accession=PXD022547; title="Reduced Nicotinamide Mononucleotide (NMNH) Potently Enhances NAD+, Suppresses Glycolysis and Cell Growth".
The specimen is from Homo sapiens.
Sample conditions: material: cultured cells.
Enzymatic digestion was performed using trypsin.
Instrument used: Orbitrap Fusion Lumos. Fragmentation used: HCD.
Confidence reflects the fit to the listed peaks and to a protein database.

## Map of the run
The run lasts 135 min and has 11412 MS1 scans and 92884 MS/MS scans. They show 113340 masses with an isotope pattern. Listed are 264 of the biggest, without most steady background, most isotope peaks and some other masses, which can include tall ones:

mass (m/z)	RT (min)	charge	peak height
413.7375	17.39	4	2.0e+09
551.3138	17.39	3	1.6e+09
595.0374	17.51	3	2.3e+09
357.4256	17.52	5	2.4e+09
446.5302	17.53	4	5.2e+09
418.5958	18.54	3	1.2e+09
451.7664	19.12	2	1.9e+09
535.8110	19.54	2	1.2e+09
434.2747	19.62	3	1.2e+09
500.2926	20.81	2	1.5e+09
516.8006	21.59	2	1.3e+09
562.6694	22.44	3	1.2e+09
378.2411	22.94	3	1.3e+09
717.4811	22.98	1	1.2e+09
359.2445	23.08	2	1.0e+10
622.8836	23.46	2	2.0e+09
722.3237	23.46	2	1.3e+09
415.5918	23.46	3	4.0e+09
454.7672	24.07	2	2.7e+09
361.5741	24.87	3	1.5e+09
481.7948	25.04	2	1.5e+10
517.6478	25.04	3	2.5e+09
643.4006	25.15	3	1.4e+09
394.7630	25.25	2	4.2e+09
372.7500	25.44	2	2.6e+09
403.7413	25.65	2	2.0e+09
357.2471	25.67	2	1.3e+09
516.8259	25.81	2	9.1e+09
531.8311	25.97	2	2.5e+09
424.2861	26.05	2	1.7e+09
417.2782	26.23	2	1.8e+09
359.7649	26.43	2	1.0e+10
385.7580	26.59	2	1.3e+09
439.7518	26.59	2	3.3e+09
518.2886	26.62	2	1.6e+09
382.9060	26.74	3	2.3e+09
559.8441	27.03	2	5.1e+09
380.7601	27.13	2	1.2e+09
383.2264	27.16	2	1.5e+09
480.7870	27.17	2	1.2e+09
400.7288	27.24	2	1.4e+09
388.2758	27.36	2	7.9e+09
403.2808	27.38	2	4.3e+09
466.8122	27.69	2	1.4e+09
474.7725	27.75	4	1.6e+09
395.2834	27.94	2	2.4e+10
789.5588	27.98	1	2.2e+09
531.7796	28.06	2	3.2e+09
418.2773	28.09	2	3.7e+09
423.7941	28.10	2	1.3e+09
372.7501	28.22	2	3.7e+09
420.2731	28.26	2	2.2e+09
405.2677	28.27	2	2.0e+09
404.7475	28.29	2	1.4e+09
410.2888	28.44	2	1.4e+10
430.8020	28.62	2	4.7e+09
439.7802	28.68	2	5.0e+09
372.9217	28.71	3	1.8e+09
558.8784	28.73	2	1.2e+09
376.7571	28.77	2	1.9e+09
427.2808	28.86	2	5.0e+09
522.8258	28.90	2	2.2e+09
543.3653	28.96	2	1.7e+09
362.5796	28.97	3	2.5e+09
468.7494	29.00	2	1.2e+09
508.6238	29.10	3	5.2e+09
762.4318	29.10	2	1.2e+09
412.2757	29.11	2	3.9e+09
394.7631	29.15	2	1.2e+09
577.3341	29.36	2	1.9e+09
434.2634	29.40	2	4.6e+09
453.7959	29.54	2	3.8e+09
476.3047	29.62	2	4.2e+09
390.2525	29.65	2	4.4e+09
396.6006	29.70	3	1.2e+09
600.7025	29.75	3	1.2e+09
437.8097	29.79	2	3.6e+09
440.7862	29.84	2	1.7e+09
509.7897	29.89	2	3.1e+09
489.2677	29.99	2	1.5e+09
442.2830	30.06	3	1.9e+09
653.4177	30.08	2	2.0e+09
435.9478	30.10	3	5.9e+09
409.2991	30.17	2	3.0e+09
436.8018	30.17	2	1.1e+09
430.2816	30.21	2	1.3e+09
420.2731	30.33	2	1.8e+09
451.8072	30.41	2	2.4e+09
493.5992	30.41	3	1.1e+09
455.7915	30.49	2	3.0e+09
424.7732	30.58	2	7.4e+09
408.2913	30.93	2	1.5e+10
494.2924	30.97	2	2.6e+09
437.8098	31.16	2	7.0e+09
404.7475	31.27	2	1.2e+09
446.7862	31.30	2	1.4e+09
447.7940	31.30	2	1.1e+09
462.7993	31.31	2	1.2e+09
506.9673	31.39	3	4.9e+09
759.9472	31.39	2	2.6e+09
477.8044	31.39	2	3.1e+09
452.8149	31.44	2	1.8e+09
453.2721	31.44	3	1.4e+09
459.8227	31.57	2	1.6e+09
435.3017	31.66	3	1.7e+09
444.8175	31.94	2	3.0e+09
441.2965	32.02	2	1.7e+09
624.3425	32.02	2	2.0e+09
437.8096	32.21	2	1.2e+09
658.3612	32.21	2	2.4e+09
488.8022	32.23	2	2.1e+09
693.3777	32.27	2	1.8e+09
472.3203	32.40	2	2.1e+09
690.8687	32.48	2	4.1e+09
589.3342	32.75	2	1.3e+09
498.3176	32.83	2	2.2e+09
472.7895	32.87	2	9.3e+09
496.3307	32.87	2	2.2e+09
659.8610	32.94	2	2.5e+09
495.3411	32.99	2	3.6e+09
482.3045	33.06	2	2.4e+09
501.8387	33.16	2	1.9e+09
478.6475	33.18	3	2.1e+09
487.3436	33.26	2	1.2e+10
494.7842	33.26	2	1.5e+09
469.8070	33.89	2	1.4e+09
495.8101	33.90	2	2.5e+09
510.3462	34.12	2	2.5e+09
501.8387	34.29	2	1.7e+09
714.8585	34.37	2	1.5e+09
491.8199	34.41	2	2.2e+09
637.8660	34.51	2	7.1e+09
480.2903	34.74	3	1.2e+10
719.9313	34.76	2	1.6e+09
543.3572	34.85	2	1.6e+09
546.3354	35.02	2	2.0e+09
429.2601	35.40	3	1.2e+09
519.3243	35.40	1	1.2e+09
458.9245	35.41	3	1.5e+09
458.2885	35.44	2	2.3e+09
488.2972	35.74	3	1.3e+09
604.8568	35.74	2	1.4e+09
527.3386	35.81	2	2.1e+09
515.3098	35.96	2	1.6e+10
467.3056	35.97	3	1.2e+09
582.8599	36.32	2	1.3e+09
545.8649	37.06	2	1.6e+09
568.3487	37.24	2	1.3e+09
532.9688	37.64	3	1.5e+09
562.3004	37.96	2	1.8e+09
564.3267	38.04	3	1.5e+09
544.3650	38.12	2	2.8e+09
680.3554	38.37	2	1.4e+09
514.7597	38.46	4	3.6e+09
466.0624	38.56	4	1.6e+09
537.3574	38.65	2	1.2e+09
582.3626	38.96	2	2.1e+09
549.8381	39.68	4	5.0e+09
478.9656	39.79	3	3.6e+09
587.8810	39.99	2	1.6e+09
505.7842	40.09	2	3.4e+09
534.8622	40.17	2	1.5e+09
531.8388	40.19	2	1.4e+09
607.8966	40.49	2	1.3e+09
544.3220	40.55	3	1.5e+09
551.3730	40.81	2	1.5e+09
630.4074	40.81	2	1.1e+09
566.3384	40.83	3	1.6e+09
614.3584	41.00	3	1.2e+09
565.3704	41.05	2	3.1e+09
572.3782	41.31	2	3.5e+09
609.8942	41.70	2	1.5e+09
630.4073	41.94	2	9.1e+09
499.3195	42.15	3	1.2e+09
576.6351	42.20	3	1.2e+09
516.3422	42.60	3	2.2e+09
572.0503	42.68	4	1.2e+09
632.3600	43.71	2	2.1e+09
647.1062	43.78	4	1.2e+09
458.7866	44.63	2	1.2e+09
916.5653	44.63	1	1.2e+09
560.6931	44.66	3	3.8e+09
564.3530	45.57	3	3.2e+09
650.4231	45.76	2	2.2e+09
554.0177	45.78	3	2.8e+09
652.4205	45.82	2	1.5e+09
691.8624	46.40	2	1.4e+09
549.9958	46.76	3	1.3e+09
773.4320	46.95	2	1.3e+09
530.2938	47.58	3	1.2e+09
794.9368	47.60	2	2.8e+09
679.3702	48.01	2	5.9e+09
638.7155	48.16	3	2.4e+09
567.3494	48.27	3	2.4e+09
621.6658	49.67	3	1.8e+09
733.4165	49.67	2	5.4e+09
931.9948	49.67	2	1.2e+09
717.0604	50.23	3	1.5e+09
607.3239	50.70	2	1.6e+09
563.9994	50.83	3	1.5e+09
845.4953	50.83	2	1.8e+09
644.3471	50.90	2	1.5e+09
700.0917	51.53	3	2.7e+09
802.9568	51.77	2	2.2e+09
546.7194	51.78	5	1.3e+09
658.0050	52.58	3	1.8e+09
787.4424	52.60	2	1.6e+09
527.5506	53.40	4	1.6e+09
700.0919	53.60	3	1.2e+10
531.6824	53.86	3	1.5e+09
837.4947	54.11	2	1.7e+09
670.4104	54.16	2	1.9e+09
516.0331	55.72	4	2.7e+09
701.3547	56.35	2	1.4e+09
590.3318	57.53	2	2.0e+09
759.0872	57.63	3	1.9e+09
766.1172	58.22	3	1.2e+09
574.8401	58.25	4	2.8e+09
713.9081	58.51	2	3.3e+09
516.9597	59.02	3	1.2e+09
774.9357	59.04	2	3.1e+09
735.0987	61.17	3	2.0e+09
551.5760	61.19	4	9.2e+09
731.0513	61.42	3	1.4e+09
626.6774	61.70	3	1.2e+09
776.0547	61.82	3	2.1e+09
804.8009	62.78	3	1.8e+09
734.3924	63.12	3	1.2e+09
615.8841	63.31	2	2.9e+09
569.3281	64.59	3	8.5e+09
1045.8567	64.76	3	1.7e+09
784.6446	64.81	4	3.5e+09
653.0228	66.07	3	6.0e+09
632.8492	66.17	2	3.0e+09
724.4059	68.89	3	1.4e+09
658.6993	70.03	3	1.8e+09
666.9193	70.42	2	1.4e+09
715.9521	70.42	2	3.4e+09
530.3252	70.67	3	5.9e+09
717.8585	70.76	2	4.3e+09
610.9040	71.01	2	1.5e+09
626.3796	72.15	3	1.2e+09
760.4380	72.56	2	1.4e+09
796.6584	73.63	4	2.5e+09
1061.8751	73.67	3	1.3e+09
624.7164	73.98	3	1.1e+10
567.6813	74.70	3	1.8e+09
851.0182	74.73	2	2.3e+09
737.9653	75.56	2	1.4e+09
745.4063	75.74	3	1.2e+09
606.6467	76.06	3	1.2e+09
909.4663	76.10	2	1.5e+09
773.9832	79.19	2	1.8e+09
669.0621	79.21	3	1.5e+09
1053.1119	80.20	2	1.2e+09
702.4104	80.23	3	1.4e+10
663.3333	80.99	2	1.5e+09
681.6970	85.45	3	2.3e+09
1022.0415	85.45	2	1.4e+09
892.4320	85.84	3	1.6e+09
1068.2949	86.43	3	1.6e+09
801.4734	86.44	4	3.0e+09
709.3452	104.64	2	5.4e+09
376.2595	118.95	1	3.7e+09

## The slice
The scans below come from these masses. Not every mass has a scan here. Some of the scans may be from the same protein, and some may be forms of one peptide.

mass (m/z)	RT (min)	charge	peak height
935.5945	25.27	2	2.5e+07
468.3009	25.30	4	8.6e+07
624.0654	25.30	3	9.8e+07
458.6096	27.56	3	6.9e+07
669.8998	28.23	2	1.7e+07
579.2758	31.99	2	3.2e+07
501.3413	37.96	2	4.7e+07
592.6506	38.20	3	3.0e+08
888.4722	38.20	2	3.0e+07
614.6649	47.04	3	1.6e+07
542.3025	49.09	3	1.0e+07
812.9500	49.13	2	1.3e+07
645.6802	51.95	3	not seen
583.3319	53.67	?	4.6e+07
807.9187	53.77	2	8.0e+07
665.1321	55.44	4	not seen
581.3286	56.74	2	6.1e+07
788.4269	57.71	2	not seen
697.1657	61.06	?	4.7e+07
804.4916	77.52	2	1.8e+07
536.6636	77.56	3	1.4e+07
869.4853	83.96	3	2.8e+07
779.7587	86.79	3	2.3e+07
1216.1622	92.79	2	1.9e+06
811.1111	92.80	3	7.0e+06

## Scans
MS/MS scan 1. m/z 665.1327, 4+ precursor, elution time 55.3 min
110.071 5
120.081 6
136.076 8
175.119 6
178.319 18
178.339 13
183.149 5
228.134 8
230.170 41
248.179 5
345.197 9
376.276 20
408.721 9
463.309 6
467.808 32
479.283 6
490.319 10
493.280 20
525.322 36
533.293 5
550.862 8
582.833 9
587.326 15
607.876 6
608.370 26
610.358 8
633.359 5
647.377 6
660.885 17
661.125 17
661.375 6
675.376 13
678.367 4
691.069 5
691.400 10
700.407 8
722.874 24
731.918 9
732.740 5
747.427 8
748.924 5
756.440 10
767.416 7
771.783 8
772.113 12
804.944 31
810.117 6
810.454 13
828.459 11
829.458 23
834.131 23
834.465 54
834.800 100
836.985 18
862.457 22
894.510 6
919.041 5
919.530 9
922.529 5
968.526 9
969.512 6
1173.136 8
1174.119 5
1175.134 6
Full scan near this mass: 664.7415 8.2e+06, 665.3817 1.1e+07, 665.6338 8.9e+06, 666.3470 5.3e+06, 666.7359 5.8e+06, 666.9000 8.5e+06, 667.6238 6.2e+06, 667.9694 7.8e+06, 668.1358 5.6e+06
Fragment ions: y1 +K(tmt) = 376.28, y2 +S = 463.31, y4^2 +NK(tmt) = 467.81, y5^2 +D = 525.32, y6^2 +N(deam) = 582.83, y8^2 +GQ = 675.38, y9^2 +L = 731.92, y11^2 +PI = 836.99, y12^3 +R = 610.36, y14^3 +IE = 691.07, y16^3 +LE = 771.78, b1 +(tmt)-D = 345.20, b3 +LE = 587.33, b4 +I = 700.41, b5 +E = 829.46, b6^2 +R = 493.28, b11^2 = 747.43, b12^2 +N(deam) = 804.94, b13^2 +D = 862.46, b6-NH3 = 968.53, b7-NH3^2 = 533.29, cleaved tag = 230.17, y14^3 13C = 691.40, y16^3 13C = 772.11
First choice: (tmt)-DLEIERPILGQN(deam)DNK(tmt)SK(tmt)
Conf.: confident
From: Protein NDRG3 (NDRG3, Q9UGV2)

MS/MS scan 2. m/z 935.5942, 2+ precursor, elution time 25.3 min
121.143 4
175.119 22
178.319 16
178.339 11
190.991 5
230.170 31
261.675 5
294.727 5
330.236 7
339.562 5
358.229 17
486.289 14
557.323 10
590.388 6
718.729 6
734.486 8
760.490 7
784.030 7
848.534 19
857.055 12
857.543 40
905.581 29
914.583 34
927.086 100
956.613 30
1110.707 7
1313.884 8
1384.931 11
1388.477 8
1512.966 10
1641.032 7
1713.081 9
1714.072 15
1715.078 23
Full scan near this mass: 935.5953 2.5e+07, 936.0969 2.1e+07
Fragment ions: y1 +R = 175.12, y4 +K(tmt)VE = 760.49, y6 +PV = 956.61, y7 +K(tmt) = 1313.88, y9 +QA = 1512.97, b1 +(tmt)-Q = 358.23, b2 +Q = 486.29, b3 +A = 557.32, b4 +K(tmt) = 914.58, b6 +PV = 1110.71, b7^2 +K(tmt) = 734.49, b8^2 +V = 784.03, b9^2 +E = 848.53, a1 = 330.24, prec-NH3^2 = 927.09, cleaved tag = 230.17
First choice: (tmt)-QQAK(tmt)PVK(tmt)VER
Conf.: confident
From: Hepatoma-derived growth factor-related protein 2 (HDGFL2, Q7Z4V5)

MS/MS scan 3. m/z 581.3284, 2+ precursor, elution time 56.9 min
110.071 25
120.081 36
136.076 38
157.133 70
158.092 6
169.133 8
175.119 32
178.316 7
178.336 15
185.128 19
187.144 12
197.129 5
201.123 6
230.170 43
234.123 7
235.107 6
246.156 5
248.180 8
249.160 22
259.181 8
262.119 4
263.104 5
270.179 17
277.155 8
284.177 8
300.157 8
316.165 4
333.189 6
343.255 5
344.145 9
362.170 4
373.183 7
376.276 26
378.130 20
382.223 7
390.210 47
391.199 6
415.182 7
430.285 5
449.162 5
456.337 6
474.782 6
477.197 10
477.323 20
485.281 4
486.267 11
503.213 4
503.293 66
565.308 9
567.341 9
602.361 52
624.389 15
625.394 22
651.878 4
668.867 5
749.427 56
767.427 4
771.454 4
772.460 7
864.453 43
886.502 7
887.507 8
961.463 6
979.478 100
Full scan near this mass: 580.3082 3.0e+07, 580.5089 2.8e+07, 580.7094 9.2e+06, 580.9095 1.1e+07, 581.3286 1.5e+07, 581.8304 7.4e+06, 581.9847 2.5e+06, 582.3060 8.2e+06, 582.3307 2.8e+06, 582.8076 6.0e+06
Fragment ions: none made
First choice: not identified

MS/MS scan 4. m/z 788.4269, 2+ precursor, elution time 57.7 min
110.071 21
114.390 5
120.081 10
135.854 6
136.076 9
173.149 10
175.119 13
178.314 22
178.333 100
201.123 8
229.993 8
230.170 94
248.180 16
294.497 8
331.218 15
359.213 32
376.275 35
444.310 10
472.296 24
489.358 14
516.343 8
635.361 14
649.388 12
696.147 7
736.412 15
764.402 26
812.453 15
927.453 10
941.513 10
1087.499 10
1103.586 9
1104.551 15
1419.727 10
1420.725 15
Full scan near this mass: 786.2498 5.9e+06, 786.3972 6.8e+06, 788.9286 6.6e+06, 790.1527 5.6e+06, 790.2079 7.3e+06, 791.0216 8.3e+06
Fragment ions: y1 +K(tmt) = 376.28, y2 +I = 489.36, y3 +C(cam) = 649.39, y4 +Y = 812.45, y5 +E = 941.51, y6 +Y = 1104.55, b1 +(tmt)-E = 359.21, b2 +L = 472.30, b3 +Y = 635.36, b4 +E = 764.40, b5 +Y = 927.45, b6 +C(cam) = 1087.50, a1 = 331.22, a2 = 444.31, a4 = 736.41, imm. Y = 136.08, cleaved tag = 230.17
First choice: (tmt)-ELYEYC(cam)IK(tmt)
Conf.: confident
From: Protein BUD31 homolog (BUD31, P41223)

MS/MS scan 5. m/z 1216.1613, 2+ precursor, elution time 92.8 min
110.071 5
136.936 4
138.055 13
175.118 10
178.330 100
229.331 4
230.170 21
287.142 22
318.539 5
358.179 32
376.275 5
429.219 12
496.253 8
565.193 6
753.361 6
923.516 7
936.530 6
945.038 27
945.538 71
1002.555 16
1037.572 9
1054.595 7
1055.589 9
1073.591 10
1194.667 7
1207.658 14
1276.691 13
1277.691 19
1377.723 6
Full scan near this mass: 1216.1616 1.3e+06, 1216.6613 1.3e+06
Fragment ions: y1 +R = 175.12, y4 +YGT = 496.25, y6 +QE = 753.36, y11 = 1276.69, y12 +T = 1377.72, y15^2 +PGK(tmt) = 945.04, y17^2 +AN = 1037.57, b2 +(ac)-ML = 287.14, b3 +A = 358.18, b4 +A = 429.22, b8 = 1054.60, y15-NH3^2 = 936.53, prec-NH3^2 = 1207.66, cleaved tag = 230.17, y11 13C = 1277.69
First choice: (ac)-MLAANPGK(tmt)TPISLLQEYGTR
Conf.: probable
From: RISC-loading complex subunit TARBP2 (TARBP2, Q15633)

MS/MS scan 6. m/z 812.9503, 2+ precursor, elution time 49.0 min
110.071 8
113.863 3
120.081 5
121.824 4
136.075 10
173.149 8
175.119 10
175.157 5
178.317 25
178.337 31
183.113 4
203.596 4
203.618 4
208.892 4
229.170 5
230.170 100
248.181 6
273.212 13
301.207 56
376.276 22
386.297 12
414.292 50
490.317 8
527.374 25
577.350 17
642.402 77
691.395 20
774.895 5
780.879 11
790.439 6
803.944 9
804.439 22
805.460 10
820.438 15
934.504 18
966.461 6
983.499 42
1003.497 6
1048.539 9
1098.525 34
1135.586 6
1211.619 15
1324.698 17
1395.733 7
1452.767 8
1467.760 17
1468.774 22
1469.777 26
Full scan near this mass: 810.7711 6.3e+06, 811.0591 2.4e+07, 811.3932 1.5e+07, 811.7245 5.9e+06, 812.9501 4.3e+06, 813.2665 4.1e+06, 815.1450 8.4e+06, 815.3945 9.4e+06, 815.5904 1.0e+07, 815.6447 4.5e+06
Fragment ions: y1 +K(tmt) = 376.28, y2 +N = 490.32, y3 +S = 577.35, y4 +N = 691.40, y5 +E = 820.44, y6 +Y = 983.50, y7 +D = 1098.53, y8 +I = 1211.62, y9 +L = 1324.70, b1 +(tmt)-A = 301.21, b2 +L = 414.29, b3 +I = 527.37, b4 +D = 642.40, b5 +Y = 805.46, b6 +E = 934.50, b7 +N = 1048.54, b8 +S = 1135.59, y6-NH3 = 966.46, a1 = 273.21, a2 = 386.30, prec-H2O^2 = 803.94, prec-NH3^2 = 804.44, imm. Y = 136.08, cleaved tag = 230.17
First choice: (tmt)-ALIDYENSNK(tmt)
Conf.: confident
From: Sorting nexin-5 (SNX5, Q9Y5X3)

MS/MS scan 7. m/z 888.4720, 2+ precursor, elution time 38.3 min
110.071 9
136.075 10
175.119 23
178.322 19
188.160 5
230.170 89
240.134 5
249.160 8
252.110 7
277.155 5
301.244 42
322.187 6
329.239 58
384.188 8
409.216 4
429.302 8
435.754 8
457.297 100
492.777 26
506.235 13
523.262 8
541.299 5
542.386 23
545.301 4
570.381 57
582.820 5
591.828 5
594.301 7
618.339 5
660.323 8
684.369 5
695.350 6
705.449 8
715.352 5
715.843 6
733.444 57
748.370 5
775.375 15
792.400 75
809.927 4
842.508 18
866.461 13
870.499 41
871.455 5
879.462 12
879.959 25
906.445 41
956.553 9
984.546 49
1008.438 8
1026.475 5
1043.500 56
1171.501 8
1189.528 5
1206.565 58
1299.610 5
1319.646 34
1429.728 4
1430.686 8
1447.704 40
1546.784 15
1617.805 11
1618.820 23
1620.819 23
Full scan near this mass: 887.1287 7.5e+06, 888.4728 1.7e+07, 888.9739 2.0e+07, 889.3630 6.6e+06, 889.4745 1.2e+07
Fragment ions: y1 +R = 175.12, y2 +F = 322.19, y3 +S = 409.22, y4 +N = 523.26, y5 +A = 594.30, y6 +T = 695.35, y7 +P = 792.40, y8 +N = 906.45, y9 +H = 1043.50, y10 +Y = 1206.57, y11 +I = 1319.65, y11^2 = 660.32, y12 +Q = 1447.70, b1 +(tmt)-V = 329.24, b2 +Q = 457.30, b3 +I = 570.38, b4 +Y = 733.44, b5 +H = 870.50, b6 +N = 984.55, b6^2 = 492.78, b7^2 +P = 541.30, b8^2 +T = 591.83, b10^2 +AN = 684.37, y4-NH3 = 506.24, y7-NH3 = 775.38, y9-NH3 = 1026.48, y10-NH3 = 1189.53, y12-NH3 = 1430.69, y12-H2O^2 = 715.35, y12-NH3^2 = 715.84, b8-H2O^2 = 582.82, b9-H2O^2 = 618.34, a1 = 301.24, a2 = 429.30, a3 = 542.39, a4 = 705.45, a5 = 842.51, a6 = 956.55, prec-H2O^2 = 879.46, prec-NH3^2 = 879.96, internal IY-CO = 249.16, internal HN = 252.11, internal IY = 277.16, internal NPTA = 384.19, imm. H = 110.07, imm. Y = 136.08, cleaved tag = 230.17
First choice: (tmt)-VQIYHNPTANSFR
Conf.: confident
From: Vasodilator-stimulated phosphoprotein (VASP, P50552)

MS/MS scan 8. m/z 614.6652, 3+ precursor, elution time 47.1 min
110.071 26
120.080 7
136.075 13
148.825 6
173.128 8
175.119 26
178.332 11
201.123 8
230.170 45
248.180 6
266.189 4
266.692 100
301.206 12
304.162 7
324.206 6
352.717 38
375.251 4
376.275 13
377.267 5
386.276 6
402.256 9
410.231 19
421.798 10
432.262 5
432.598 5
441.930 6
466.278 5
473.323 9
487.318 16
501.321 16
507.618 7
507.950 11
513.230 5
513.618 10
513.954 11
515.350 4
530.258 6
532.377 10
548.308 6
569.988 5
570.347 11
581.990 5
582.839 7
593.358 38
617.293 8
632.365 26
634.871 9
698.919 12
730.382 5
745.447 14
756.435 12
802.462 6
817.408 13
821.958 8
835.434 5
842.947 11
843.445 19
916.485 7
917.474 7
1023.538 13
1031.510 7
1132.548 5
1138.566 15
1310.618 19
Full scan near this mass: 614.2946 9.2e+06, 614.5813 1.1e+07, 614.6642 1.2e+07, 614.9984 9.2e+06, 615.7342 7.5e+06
Fragment ions: y1 +R = 175.12, y2 +K(tmt) = 532.38, y2^2 = 266.69, y3^2 +N(deam) = 324.21, y4^2 +G = 352.72, y5^2 +D = 410.23, b1 +(tmt)-A = 301.21, b2 +T = 402.26, b3 +V = 501.32, b4 +M = 632.37, b5 +L = 745.45, b7 +YD = 1023.54, b8 +D = 1138.57, b10 +GN(deam) = 1310.62, y2-NH3 = 515.35, a3 = 473.32, internal TV-CO = 173.13, internal TV = 201.12, imm. Y = 136.08, cleaved tag = 230.17
First choice: (tmt)-ATVMLYDDGN(deam)K(tmt)R
Conf.: confident
From: Vasodilator-stimulated phosphoprotein (VASP, P50552)

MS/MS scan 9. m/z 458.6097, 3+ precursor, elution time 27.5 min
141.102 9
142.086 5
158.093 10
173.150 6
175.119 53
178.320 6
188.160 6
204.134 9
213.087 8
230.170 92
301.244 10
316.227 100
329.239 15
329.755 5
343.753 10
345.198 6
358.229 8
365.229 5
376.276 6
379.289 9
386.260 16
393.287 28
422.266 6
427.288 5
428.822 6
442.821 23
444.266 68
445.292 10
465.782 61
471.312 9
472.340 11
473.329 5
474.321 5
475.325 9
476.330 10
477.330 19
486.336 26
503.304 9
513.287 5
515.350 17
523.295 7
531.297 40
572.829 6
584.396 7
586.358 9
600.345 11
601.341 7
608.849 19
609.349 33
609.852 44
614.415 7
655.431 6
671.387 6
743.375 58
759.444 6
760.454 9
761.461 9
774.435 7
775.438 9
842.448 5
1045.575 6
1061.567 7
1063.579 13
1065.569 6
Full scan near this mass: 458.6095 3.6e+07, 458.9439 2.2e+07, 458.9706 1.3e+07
Fragment ions: y1 +R = 175.12, y3^2 +VK(tmt) = 316.23, y5^2 +PD = 422.27, y6^2 +S = 465.78, y7 +D = 1045.58, y7^2 = 523.30, b1 +(tmt)-V = 329.24, b2 +D = 444.27, b3 +S = 531.30, b5 +PD = 743.38, b6 +V = 842.45, y1-NH3 = 158.09, y2-NH3 = 515.35, y3-NH3 = 614.42, y4-NH3^2 = 365.23, b3-H2O = 513.29, a1 = 301.24, a3 = 503.30, internal PD = 213.09, cleaved tag = 230.17
First choice: (tmt)-VDSPDVK(tmt)R
Conf.: confident
From: Hepatoma-derived growth factor-related protein 2 (HDGFL2, Q7Z4V5)

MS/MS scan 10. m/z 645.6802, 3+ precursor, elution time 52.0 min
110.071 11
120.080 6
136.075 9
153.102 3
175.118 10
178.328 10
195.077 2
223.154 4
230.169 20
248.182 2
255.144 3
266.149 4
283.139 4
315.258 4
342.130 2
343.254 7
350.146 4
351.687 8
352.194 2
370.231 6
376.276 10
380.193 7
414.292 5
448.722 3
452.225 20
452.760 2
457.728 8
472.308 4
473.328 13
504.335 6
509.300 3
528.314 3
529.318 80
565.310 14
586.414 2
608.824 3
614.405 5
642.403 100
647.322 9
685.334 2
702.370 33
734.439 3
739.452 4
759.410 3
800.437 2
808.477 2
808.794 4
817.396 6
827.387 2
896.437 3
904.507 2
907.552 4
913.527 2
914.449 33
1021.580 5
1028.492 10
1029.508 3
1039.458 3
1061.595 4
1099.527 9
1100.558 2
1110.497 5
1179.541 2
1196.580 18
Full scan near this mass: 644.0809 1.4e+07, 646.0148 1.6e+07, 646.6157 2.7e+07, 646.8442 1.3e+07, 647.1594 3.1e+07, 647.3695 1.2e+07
Fragment ions: y1 +R = 175.12, y4 +GGY = 452.23, y5 +I = 565.31, y6 +H = 702.37, y6^2 = 351.69, y7 +D = 817.40, y8 +P = 914.45, y8^2 = 457.73, y9 +N = 1028.49, y10 +A = 1099.53, y11 +P = 1196.58, y12^2 +P = 647.32, b1 +(tmt)-I = 343.25, b2 +A = 414.29, b3 +D = 529.32, b4 +L = 642.40, b5 +P = 739.45, b7 +PA = 907.55, b8 +N = 1021.58, y8-H2O = 896.44, y8-H2O^2 = 448.72, a1 = 315.26, a4 = 614.41, internal PPA = 266.15, internal PAN = 283.14, internal PDH = 350.15, internal PPAN = 380.19, imm. H = 110.07, imm. Y = 136.08, cleaved tag = 230.17
First choice: (tmt)-IADLPPANPDHIGGYR
Conf.: confident
From: Electrogenic aspartate/glutamate antiporter SLC25A12, mitochondrial (SLC25A12, O75746)

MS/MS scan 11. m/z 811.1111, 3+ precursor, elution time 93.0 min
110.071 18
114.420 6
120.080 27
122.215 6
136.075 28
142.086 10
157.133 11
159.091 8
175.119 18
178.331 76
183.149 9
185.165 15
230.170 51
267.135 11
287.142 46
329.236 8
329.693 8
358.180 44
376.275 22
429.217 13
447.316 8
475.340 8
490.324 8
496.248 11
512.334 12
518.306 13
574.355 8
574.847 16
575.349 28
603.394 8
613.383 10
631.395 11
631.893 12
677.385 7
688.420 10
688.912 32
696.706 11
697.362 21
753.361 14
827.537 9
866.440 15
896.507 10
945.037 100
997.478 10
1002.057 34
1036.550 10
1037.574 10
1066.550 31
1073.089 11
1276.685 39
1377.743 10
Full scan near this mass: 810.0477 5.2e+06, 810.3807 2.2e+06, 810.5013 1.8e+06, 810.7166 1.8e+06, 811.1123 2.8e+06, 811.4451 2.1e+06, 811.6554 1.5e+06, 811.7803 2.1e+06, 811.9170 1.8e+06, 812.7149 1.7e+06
Same neutral mass as scan 5, at another charge and at about the same time. The peaks in common include that scan's b4, y1, y4, y6, y11, y12, y15^2 and y17^2.
Fragment ions: y1 +R = 175.12, y4 +YGT = 496.25, y6 +QE = 753.36, y7 +L = 866.44, y9 +SL = 1066.55, y11 +PI = 1276.69, y12 +T = 1377.74, y14^2 +GK(tmt) = 896.51, y15^2 +P = 945.04, y16^2 +N = 1002.06, y17^2 +A = 1037.57, y18^2 +A = 1073.09, b2 +(ac)-ML = 287.14, b3 +A = 358.18, b4 +A = 429.22, internal PGK(tmt) = 512.33, internal PGK(tmt)T = 613.38, imm. Y = 136.08, cleaved tag = 230.17
First choice: (ac)-MLAANPGK(tmt)TPISLLQEYGTR
Conf.: confident
From: RISC-loading complex subunit TARBP2 (TARBP2, Q15633)

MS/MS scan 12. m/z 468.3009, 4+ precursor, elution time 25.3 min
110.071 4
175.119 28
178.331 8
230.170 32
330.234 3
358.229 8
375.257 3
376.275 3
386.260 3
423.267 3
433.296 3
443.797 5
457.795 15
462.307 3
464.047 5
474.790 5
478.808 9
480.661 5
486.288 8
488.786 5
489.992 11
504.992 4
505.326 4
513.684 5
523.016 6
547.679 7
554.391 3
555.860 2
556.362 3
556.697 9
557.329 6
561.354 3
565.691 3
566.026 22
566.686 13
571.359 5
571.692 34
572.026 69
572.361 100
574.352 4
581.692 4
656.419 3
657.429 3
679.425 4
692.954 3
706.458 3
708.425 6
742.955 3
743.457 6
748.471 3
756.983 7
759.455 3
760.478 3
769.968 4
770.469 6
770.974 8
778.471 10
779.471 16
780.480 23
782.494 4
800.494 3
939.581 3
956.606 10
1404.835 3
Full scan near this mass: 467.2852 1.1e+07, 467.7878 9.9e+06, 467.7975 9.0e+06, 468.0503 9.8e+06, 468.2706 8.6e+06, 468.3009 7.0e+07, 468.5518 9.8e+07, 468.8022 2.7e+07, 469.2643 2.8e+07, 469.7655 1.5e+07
Same neutral mass as scan 2, at another charge and at about the same time. Recurring here: that scan's b1, b2, b3, y1, y4 and y6.
Fragment ions: y1 +R = 175.12, y4 +K(tmt)VE = 760.48, y6 +PV = 956.61, y6^2 = 478.81, y7^2 +K(tmt) = 657.43, y8^2 +A = 692.95, y8^3 = 462.31, y9^2 +Q = 756.98, y9^3 = 504.99, b1 +(tmt)-Q = 358.23, b2 +Q = 486.29, b3 +A = 557.33, b4^2 +K(tmt) = 457.80, b6^2 +PV = 555.86, b7^3 +K(tmt) = 489.99, b8^3 +V = 523.02, b9^3 +E = 566.03, y4-NH3 = 743.46, y6-NH3 = 939.58, y9-NH3^2 = 748.47, a1 = 330.23, prec-NH3^4 = 464.05, internal K(tmt)PV = 554.39, internal PVK(tmt)VE = 782.49, cleaved tag = 230.17, y9^3 13C = 505.33, b6^2 13C = 556.36
First choice: (tmt)-QQAK(tmt)PVK(tmt)VER
Conf.: confident
From: Hepatoma-derived growth factor-related protein 2 (HDGFL2, Q7Z4V5)

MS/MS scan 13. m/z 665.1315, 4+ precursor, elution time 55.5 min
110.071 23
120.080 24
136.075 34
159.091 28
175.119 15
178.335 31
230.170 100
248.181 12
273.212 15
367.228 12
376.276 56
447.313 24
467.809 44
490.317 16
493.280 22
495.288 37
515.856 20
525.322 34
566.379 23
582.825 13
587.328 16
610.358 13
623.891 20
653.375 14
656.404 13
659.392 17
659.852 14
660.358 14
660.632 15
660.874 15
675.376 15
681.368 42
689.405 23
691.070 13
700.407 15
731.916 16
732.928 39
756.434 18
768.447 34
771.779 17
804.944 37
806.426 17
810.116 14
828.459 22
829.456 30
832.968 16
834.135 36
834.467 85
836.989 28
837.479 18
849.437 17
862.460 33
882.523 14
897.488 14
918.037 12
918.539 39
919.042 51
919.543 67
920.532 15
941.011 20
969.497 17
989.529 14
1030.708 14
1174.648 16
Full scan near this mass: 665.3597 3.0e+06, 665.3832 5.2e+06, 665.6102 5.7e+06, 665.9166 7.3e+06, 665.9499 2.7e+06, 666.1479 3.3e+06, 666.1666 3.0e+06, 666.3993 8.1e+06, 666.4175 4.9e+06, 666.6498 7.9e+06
The same precursor as scan 1 and at about the same time. Recurring here: scan 1's y4^2, y5^2, y8^2, y9^2, y11^2, y12^3, y14^3 and y16^3.
Fragment ions: y1 +K(tmt) = 376.28, y4^2 +NK(tmt)S = 467.81, y5^2 +D = 525.32, y8^2 +GQN(deam) = 675.38, y9^2 +L = 731.92, y11^2 +PI = 836.99, y12^3 +R = 610.36, y13^3 +E = 653.38, y14^3 +I = 691.07, y16^3 +LE = 771.78, b3 +(tmt)-DLE = 587.33, b4 +I = 700.41, b5 +E = 829.46, b6^2 +R = 493.28, b12^2 = 804.94, b13^2 +D = 862.46, prec-H2O^4 = 660.63, prec-NH3^4 = 660.87, cleaved tag = 230.17
First choice: (tmt)-DLEIERPILGQN(deam)DNK(tmt)SK(tmt)
Conf.: probable
From: Protein NDRG3 (NDRG3, Q9UGV2)

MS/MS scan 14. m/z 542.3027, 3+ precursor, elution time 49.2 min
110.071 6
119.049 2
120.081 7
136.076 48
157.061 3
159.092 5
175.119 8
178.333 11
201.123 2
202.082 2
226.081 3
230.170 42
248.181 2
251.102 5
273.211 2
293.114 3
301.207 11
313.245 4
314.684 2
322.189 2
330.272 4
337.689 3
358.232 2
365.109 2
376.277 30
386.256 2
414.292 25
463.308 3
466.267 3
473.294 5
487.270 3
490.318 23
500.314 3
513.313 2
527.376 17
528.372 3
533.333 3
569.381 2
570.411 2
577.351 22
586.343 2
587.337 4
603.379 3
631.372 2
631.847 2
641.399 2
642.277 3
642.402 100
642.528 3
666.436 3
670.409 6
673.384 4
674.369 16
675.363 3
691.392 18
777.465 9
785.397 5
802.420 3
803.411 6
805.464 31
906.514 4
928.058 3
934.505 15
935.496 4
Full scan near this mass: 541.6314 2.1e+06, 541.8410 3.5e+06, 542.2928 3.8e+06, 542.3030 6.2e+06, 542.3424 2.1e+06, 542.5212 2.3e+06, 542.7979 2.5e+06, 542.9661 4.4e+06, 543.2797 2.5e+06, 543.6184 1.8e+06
The same neutral mass as scan 6, in a different charge state and at about the same time. Shared peaks include that scan's b3, b4, b5, b6, y1, y2, y3 and y4.
Fragment ions: y1 +K(tmt) = 376.28, y2 +N = 490.32, y3 +S = 577.35, y4 +N = 691.39, b1 +(tmt)-A = 301.21, b2 +L = 414.29, b3 +I = 527.38, b4 +D = 642.40, b5 +Y = 805.46, b6 +E = 934.51, y2-NH3 = 473.29, y4-H2O = 673.38, y4-NH3 = 674.37, y4-NH3^2 = 337.69, y5-H2O = 802.42, y5-NH3 = 803.41, a1 = 273.21, a5 = 777.47, a6 = 906.51, internal NS = 202.08, internal YE = 293.11, imm. Y = 136.08, cleaved tag = 230.17
First choice: (tmt)-ALIDYENSNK(tmt)
Conf.: confident
From: Sorting nexin-5 (SNX5, Q9Y5X3)

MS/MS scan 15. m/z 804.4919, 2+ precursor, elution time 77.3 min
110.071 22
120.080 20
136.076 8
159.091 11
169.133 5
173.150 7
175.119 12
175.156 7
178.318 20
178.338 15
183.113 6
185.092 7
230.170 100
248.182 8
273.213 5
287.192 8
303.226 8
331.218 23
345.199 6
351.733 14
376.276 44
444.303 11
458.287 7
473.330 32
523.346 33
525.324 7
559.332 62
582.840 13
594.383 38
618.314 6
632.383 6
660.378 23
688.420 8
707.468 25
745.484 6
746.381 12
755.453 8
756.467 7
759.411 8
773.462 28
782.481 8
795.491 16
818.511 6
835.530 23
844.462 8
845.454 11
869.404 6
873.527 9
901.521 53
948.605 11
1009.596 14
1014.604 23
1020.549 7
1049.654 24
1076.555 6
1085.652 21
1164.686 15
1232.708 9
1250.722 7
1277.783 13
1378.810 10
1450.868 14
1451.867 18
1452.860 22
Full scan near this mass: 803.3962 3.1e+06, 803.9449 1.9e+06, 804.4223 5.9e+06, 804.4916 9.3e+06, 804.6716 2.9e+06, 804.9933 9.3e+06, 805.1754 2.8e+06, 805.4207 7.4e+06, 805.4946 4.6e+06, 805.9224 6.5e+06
Fragment ions: y1 +K(tmt) = 376.28, y2 +F = 523.35, y3 +A = 594.38, y4 +L = 707.47, y5 +Q = 835.53, y6 +I = 948.61, y7 +T = 1049.65, y8 +D = 1164.69, y8^2 = 582.84, y9 +L = 1277.78, b1 +(tmt)-T = 331.22, b2 +L = 444.30, b3 +D = 559.33, b4 +T = 660.38, b5 +I = 773.46, b6 +Q = 901.52, b7 +L = 1014.60, b8 +A = 1085.65, b9 +F = 1232.71, b5-H2O = 755.45, a1 = 303.23, a4 = 632.38, a6 = 873.53, prec-H2O^2 = 795.49, imm. F = 120.08, cleaved tag = 230.17
First choice: (tmt)-TLDTIQLAFK(tmt)
Conf.: confident
From: Lysophosphatidylcholine acyltransferase 1 (LPCAT1, Q8NF37)

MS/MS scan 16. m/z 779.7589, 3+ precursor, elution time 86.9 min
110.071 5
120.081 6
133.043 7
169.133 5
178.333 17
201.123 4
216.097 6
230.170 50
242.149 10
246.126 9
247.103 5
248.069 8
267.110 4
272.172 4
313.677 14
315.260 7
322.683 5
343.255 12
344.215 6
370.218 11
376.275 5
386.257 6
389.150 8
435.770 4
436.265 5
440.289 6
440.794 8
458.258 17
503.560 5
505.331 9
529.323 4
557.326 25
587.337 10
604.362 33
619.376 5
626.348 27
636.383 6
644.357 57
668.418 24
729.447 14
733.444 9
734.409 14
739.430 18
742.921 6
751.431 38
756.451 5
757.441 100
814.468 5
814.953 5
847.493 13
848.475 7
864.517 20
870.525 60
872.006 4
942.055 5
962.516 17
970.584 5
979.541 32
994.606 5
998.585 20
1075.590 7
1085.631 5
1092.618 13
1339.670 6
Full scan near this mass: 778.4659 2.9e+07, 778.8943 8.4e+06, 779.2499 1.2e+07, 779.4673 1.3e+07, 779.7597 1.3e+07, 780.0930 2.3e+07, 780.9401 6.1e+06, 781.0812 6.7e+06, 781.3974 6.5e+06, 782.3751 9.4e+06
Fragment ions: y2 +NN = 247.10, y3 +K(tmt) = 604.36, y4 +F = 751.43, y5 +L = 864.52, y6 +D = 979.54, y7 +I = 1092.62, b1 +(tmt)-N = 344.22, b2 +N = 458.26, b3 +V = 557.33, b4 +S = 644.36, b5 +L = 757.44, b6 +L = 870.53, b7 +Q = 998.59, y3-NH3 = 587.34, y4-NH3 = 734.41, y5-NH3 = 847.49, y6-NH3 = 962.52, y7-NH3 = 1075.59, b4-H2O = 626.35, b5-H2O = 739.43, a5 = 729.45, a7 = 970.58, internal SL = 201.12, internal QS = 216.10, internal LQ = 242.15, internal SC(cam) = 248.07, internal C(cam)ID = 389.15, internal FK(tmt) = 505.33, internal FK(tmt)N = 619.38, internal DLFK(tmt) = 733.44, imm. F = 120.08, imm. C(cam) = 133.04, cleaved tag = 230.17
First choice: (tmt)-NNVSLLQSC(cam)IDLFK(tmt)NN
Conf.: confident
From: Sorting nexin-5 (SNX5, Q9Y5X3)

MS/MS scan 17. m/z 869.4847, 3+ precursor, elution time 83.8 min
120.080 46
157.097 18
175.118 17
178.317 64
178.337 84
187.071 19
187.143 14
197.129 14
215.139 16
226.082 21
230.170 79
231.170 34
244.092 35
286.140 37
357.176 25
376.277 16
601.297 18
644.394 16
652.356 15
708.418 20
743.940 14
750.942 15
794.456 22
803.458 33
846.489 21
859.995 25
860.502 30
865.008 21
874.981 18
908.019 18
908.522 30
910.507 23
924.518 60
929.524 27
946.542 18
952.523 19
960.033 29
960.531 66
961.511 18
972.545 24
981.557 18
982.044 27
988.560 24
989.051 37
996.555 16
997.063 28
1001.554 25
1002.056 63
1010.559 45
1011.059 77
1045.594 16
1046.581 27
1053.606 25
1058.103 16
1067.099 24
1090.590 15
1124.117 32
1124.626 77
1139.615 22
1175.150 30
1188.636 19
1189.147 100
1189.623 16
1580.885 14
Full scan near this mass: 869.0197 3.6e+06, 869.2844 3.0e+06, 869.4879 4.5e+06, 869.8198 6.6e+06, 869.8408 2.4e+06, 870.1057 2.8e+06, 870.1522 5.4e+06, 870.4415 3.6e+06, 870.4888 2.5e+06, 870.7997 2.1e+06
Fragment ions: none made
First choice: not identified

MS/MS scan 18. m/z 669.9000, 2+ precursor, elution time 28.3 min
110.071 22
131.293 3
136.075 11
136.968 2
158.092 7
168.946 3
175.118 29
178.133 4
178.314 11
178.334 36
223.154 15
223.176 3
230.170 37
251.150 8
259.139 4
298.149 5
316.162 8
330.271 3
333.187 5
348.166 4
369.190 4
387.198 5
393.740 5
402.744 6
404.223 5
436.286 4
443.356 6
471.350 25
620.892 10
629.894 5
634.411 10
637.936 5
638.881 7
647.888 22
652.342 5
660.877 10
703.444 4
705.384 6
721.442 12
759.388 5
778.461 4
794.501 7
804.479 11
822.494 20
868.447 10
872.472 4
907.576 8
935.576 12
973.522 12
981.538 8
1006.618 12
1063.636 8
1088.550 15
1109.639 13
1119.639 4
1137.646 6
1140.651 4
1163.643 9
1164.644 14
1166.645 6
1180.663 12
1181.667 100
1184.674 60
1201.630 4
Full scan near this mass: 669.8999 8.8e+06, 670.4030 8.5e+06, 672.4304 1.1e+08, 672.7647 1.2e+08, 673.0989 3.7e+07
Fragment ions: y1 +R = 175.12, y3 +GT = 333.19, y4 +A = 404.22, y7 +STL = 705.38, y8 +Y = 868.45, y9 +I = 981.54, b2 +K(tmt)I = 471.35, b3 +Y = 634.41, b4 +S = 721.44, b5 +T = 822.49, b6 +L = 935.58, b7 +A = 1006.62, b8 +G = 1063.64, y1-NH3 = 158.09, y2-NH3 = 259.14, y3-NH3 = 316.16, y4-NH3 = 387.20, b4-H2O = 703.44, b5-H2O = 804.48, b5-H2O^2 = 402.74, a1 = 330.27, a2 = 443.36, a6 = 907.58, imm. Y = 136.08, cleaved tag = 230.17
First choice: K(tmt)IYSTLAGTR
Conf.: likely
Also possible: (tmt)-KIYSTLAGTR [unlikely]
These differ only in where the modification sits.
From: Electrogenic aspartate/glutamate antiporter SLC25A12, mitochondrial (SLC25A12, O75746) (or a close relative)

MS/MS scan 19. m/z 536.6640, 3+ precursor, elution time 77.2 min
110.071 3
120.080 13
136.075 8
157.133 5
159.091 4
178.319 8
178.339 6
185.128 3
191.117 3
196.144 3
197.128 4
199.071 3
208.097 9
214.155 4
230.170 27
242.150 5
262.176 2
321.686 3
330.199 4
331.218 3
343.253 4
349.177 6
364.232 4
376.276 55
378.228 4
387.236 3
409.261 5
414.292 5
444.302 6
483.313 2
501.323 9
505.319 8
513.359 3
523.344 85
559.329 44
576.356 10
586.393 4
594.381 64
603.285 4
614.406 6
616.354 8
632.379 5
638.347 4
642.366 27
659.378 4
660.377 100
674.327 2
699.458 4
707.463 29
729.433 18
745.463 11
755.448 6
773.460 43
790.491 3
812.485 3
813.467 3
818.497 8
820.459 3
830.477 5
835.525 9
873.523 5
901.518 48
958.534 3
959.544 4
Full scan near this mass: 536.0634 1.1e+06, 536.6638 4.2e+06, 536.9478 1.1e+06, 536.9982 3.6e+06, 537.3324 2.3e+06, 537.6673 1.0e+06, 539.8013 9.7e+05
Same neutral mass as scan 15, in a different charge state and at about the same time. Shared peaks include that scan's b4, b5, b6, y1, y2, y3, y4 and y5.
Fragment ions: y1 +K(tmt) = 376.28, y2 +F = 523.34, y2^2 = 262.18, y3 +A = 594.38, y4 +L = 707.46, y5 +Q = 835.53, b1 +(tmt)-T = 331.22, b2 +L = 444.30, b3 +D = 559.33, b4 +T = 660.38, b5 +I = 773.46, b6 +Q = 901.52, y5-NH3 = 818.50, b4-H2O = 642.37, b5-H2O = 755.45, a4 = 632.38, a5 = 745.46, a6 = 873.52, internal LA-CO = 157.13, internal LA = 185.13, internal IQ-CO = 214.16, internal IQ = 242.15, imm. F = 120.08, cleaved tag = 230.17
First choice: (tmt)-TLDTIQLAFK(tmt)
Conf.: confident
From: Lysophosphatidylcholine acyltransferase 1 (LPCAT1, Q8NF37)

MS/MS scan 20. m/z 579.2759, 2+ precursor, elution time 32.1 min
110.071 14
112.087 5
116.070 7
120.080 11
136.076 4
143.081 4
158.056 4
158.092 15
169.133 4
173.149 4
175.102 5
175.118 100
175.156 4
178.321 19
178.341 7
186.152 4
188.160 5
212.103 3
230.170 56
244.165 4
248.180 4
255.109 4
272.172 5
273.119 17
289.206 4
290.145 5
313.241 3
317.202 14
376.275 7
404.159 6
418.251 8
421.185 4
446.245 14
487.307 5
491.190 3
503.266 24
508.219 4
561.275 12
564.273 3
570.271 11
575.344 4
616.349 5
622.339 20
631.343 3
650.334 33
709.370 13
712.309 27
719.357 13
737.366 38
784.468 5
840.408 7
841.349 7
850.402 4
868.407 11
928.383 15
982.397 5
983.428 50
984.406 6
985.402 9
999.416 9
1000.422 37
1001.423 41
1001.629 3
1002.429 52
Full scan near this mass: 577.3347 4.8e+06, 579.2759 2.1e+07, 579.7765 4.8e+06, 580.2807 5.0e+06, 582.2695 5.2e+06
Fragment ions: y1 +R = 175.12, y2 +D = 290.15, y3 +M = 421.19, y4 +S = 508.22, y6 +GF = 712.31, y7 +E = 841.35, b1 +(tmt)-S = 317.20, b2 +E = 446.25, b3 +G = 503.27, b4 +F = 650.33, b5 +S = 737.37, b6 +M = 868.41, b7 +D = 983.43, y1-NH3 = 158.09, y2-NH3 = 273.12, y3-NH3 = 404.16, y4-NH3 = 491.19, b5-H2O = 719.36, b6-H2O = 850.40, a1 = 289.21, a2 = 418.25, a4 = 622.34, a5 = 709.37, a6 = 840.41, prec-H2O^2 = 570.27, imm. R-NH3 = 112.09, imm. F = 120.08, cleaved tag = 230.17
First choice: (tmt)-SEGFSMDR
Conf.: confident
From: Hepatoma-derived growth factor-related protein 2 (HDGFL2, Q7Z4V5)

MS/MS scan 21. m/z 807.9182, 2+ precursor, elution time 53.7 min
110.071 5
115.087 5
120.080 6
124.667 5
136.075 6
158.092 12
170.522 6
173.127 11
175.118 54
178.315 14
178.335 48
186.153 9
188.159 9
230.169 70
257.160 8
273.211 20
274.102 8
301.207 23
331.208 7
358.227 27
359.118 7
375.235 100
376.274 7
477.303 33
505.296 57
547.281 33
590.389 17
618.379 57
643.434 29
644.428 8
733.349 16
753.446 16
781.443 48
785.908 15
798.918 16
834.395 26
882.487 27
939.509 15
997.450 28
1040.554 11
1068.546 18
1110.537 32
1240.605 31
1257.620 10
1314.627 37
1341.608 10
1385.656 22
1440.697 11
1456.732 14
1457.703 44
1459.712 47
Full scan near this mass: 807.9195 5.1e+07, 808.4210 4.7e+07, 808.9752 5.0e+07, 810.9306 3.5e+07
Fragment ions: y1 +R = 175.12, y3 +TV = 375.24, y5 +GD = 547.28, y7 +GE = 733.35, y8 +T = 834.40, y9 +Y = 997.45, y10 +L = 1110.54, y11 +F = 1257.62, y12 +G = 1314.63, b1 +(tmt)-A = 301.21, b2 +G = 358.23, b3 +F = 505.30, b4 +L = 618.38, b5 +Y = 781.44, b6 +T = 882.49, b7 +G = 939.51, b8 +E = 1068.55, b10 +GD = 1240.61, y1-NH3 = 158.09, y2-NH3 = 257.16, a1 = 273.21, a3 = 477.30, a5 = 753.45, a8 = 1040.55, prec-H2O^2 = 798.92, internal GDT = 274.10, internal GEGD = 359.12, imm. F = 120.08, imm. Y = 136.08, cleaved tag = 230.17
First choice: (tmt)-AGFLYTGEGDTVR
Conf.: confident
From: E3 ubiquitin-protein ligase XIAP (XIAP, P98170)

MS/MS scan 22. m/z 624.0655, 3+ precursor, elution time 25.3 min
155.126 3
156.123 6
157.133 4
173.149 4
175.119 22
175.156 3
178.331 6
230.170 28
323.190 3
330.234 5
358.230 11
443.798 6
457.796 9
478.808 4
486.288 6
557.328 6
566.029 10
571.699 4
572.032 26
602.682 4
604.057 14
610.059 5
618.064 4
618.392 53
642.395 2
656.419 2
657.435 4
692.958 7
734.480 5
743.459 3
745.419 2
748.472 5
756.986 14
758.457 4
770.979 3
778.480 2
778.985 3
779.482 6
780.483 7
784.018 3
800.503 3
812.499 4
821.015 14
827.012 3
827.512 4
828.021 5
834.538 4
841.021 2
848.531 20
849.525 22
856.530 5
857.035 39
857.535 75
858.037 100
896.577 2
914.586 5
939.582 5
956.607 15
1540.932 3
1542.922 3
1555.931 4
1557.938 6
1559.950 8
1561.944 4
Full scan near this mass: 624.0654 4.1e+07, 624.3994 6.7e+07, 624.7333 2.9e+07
The same neutral mass as scan 12, at another charge and at about the same time. Shared peaks include scan 12's b3, b4^2, y1, y6, y6^2, y7^2, y8^2 and y9^2.
Fragment ions: y1 +R = 175.12, y6 = 956.61, y6^2 = 478.81, y7^2 +K(tmt) = 657.44, y8^2 +A = 692.96, y9^2 +Q = 756.99, b1 +(tmt)-Q = 358.23, b2 +Q = 486.29, b3 +A = 557.33, b4 +K(tmt) = 914.59, b4^2 = 457.80, b7^2 +PVK(tmt) = 734.48, b8^2 +V = 784.02, b9^2 +E = 848.53, y4-NH3 = 743.46, y6-NH3 = 939.58, y9-NH3^2 = 748.47, b4-H2O = 896.58, a1 = 330.23, prec-H2O^3 = 618.06, prec-NH3^3 = 618.39, cleaved tag = 230.17
First choice: (tmt)-QQAK(tmt)PVK(tmt)VER
Conf.: confident
From: Hepatoma-derived growth factor-related protein 2 (HDGFL2, Q7Z4V5)

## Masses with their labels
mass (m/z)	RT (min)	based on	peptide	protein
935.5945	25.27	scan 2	(tmt)-QQAK(tmt)PVK(tmt)VER	HDGFL2
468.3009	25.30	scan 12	(tmt)-QQAK(tmt)PVK(tmt)VER	HDGFL2
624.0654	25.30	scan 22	(tmt)-QQAK(tmt)PVK(tmt)VER	HDGFL2
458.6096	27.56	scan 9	(tmt)-VDSPDVK(tmt)R	HDGFL2
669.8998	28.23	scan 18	K(tmt)IYSTLAGTR (site uncertain)	SLC25A12 (or a close relative)
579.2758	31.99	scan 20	(tmt)-SEGFSMDR	HDGFL2
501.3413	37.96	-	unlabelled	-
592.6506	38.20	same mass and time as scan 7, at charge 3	(tmt)-VQIYHNPTANSFR	VASP
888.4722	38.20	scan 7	(tmt)-VQIYHNPTANSFR	VASP
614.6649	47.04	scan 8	(tmt)-ATVMLYDDGN(deam)K(tmt)R	VASP
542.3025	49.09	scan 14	(tmt)-ALIDYENSNK(tmt)	SNX5
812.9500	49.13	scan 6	(tmt)-ALIDYENSNK(tmt)	SNX5
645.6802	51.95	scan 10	(tmt)-IADLPPANPDHIGGYR	SLC25A12
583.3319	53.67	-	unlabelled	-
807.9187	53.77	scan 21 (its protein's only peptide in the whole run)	(tmt)-AGFLYTGEGDTVR	XIAP (rests on one peptide)
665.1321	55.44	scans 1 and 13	(tmt)-DLEIERPILGQN(deam)DNK(tmt)SK(tmt)	NDRG3
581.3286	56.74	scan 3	unlabelled	-
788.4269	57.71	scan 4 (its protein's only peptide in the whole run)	(tmt)-ELYEYC(cam)IK(tmt)	BUD31 (rests on one peptide)
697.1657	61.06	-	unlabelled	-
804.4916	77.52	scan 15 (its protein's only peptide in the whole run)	(tmt)-TLDTIQLAFK(tmt)	LPCAT1 (rests on one peptide)
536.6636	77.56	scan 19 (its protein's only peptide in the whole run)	(tmt)-TLDTIQLAFK(tmt)	LPCAT1 (rests on one peptide)
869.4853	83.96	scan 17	unlabelled	-
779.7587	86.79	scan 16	(tmt)-NNVSLLQSC(cam)IDLFK(tmt)NN	SNX5
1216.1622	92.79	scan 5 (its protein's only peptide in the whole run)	(ac)-MLAANPGK(tmt)TPISLLQEYGTR	TARBP2 (rests on one peptide)
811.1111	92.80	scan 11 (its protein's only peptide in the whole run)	(ac)-MLAANPGK(tmt)TPISLLQEYGTR	TARBP2 (rests on one peptide)

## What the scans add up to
- Scans 2, 9, 12, 20 and 22: 3 peptides of Hepatoma-derived growth factor-related protein 2 (HDGFL2, Q7Z4V5). These scans cover residues 440-449, 454-461 and 488-495 of its 671 residues.
- Scans 6, 14 and 16: 2 peptides of Sorting nexin-5 (SNX5, Q9Y5X3). These scans cover residues 315-324 and 389-404 of its 404 residues.
- Scans 7 and 8: 2 peptides of Vasodilator-stimulated phosphoprotein (VASP, P50552). These scans cover residues 11-22 and 36-48 of its 380 residues.
- Scans 10 and 18: 2 peptides of Electrogenic aspartate/glutamate antiporter SLC25A12, mitochondrial (SLC25A12, O75746). These scans cover residues 234-243 and 625-640 of its 678 residues. 1 of the peptides could also come from a close relative.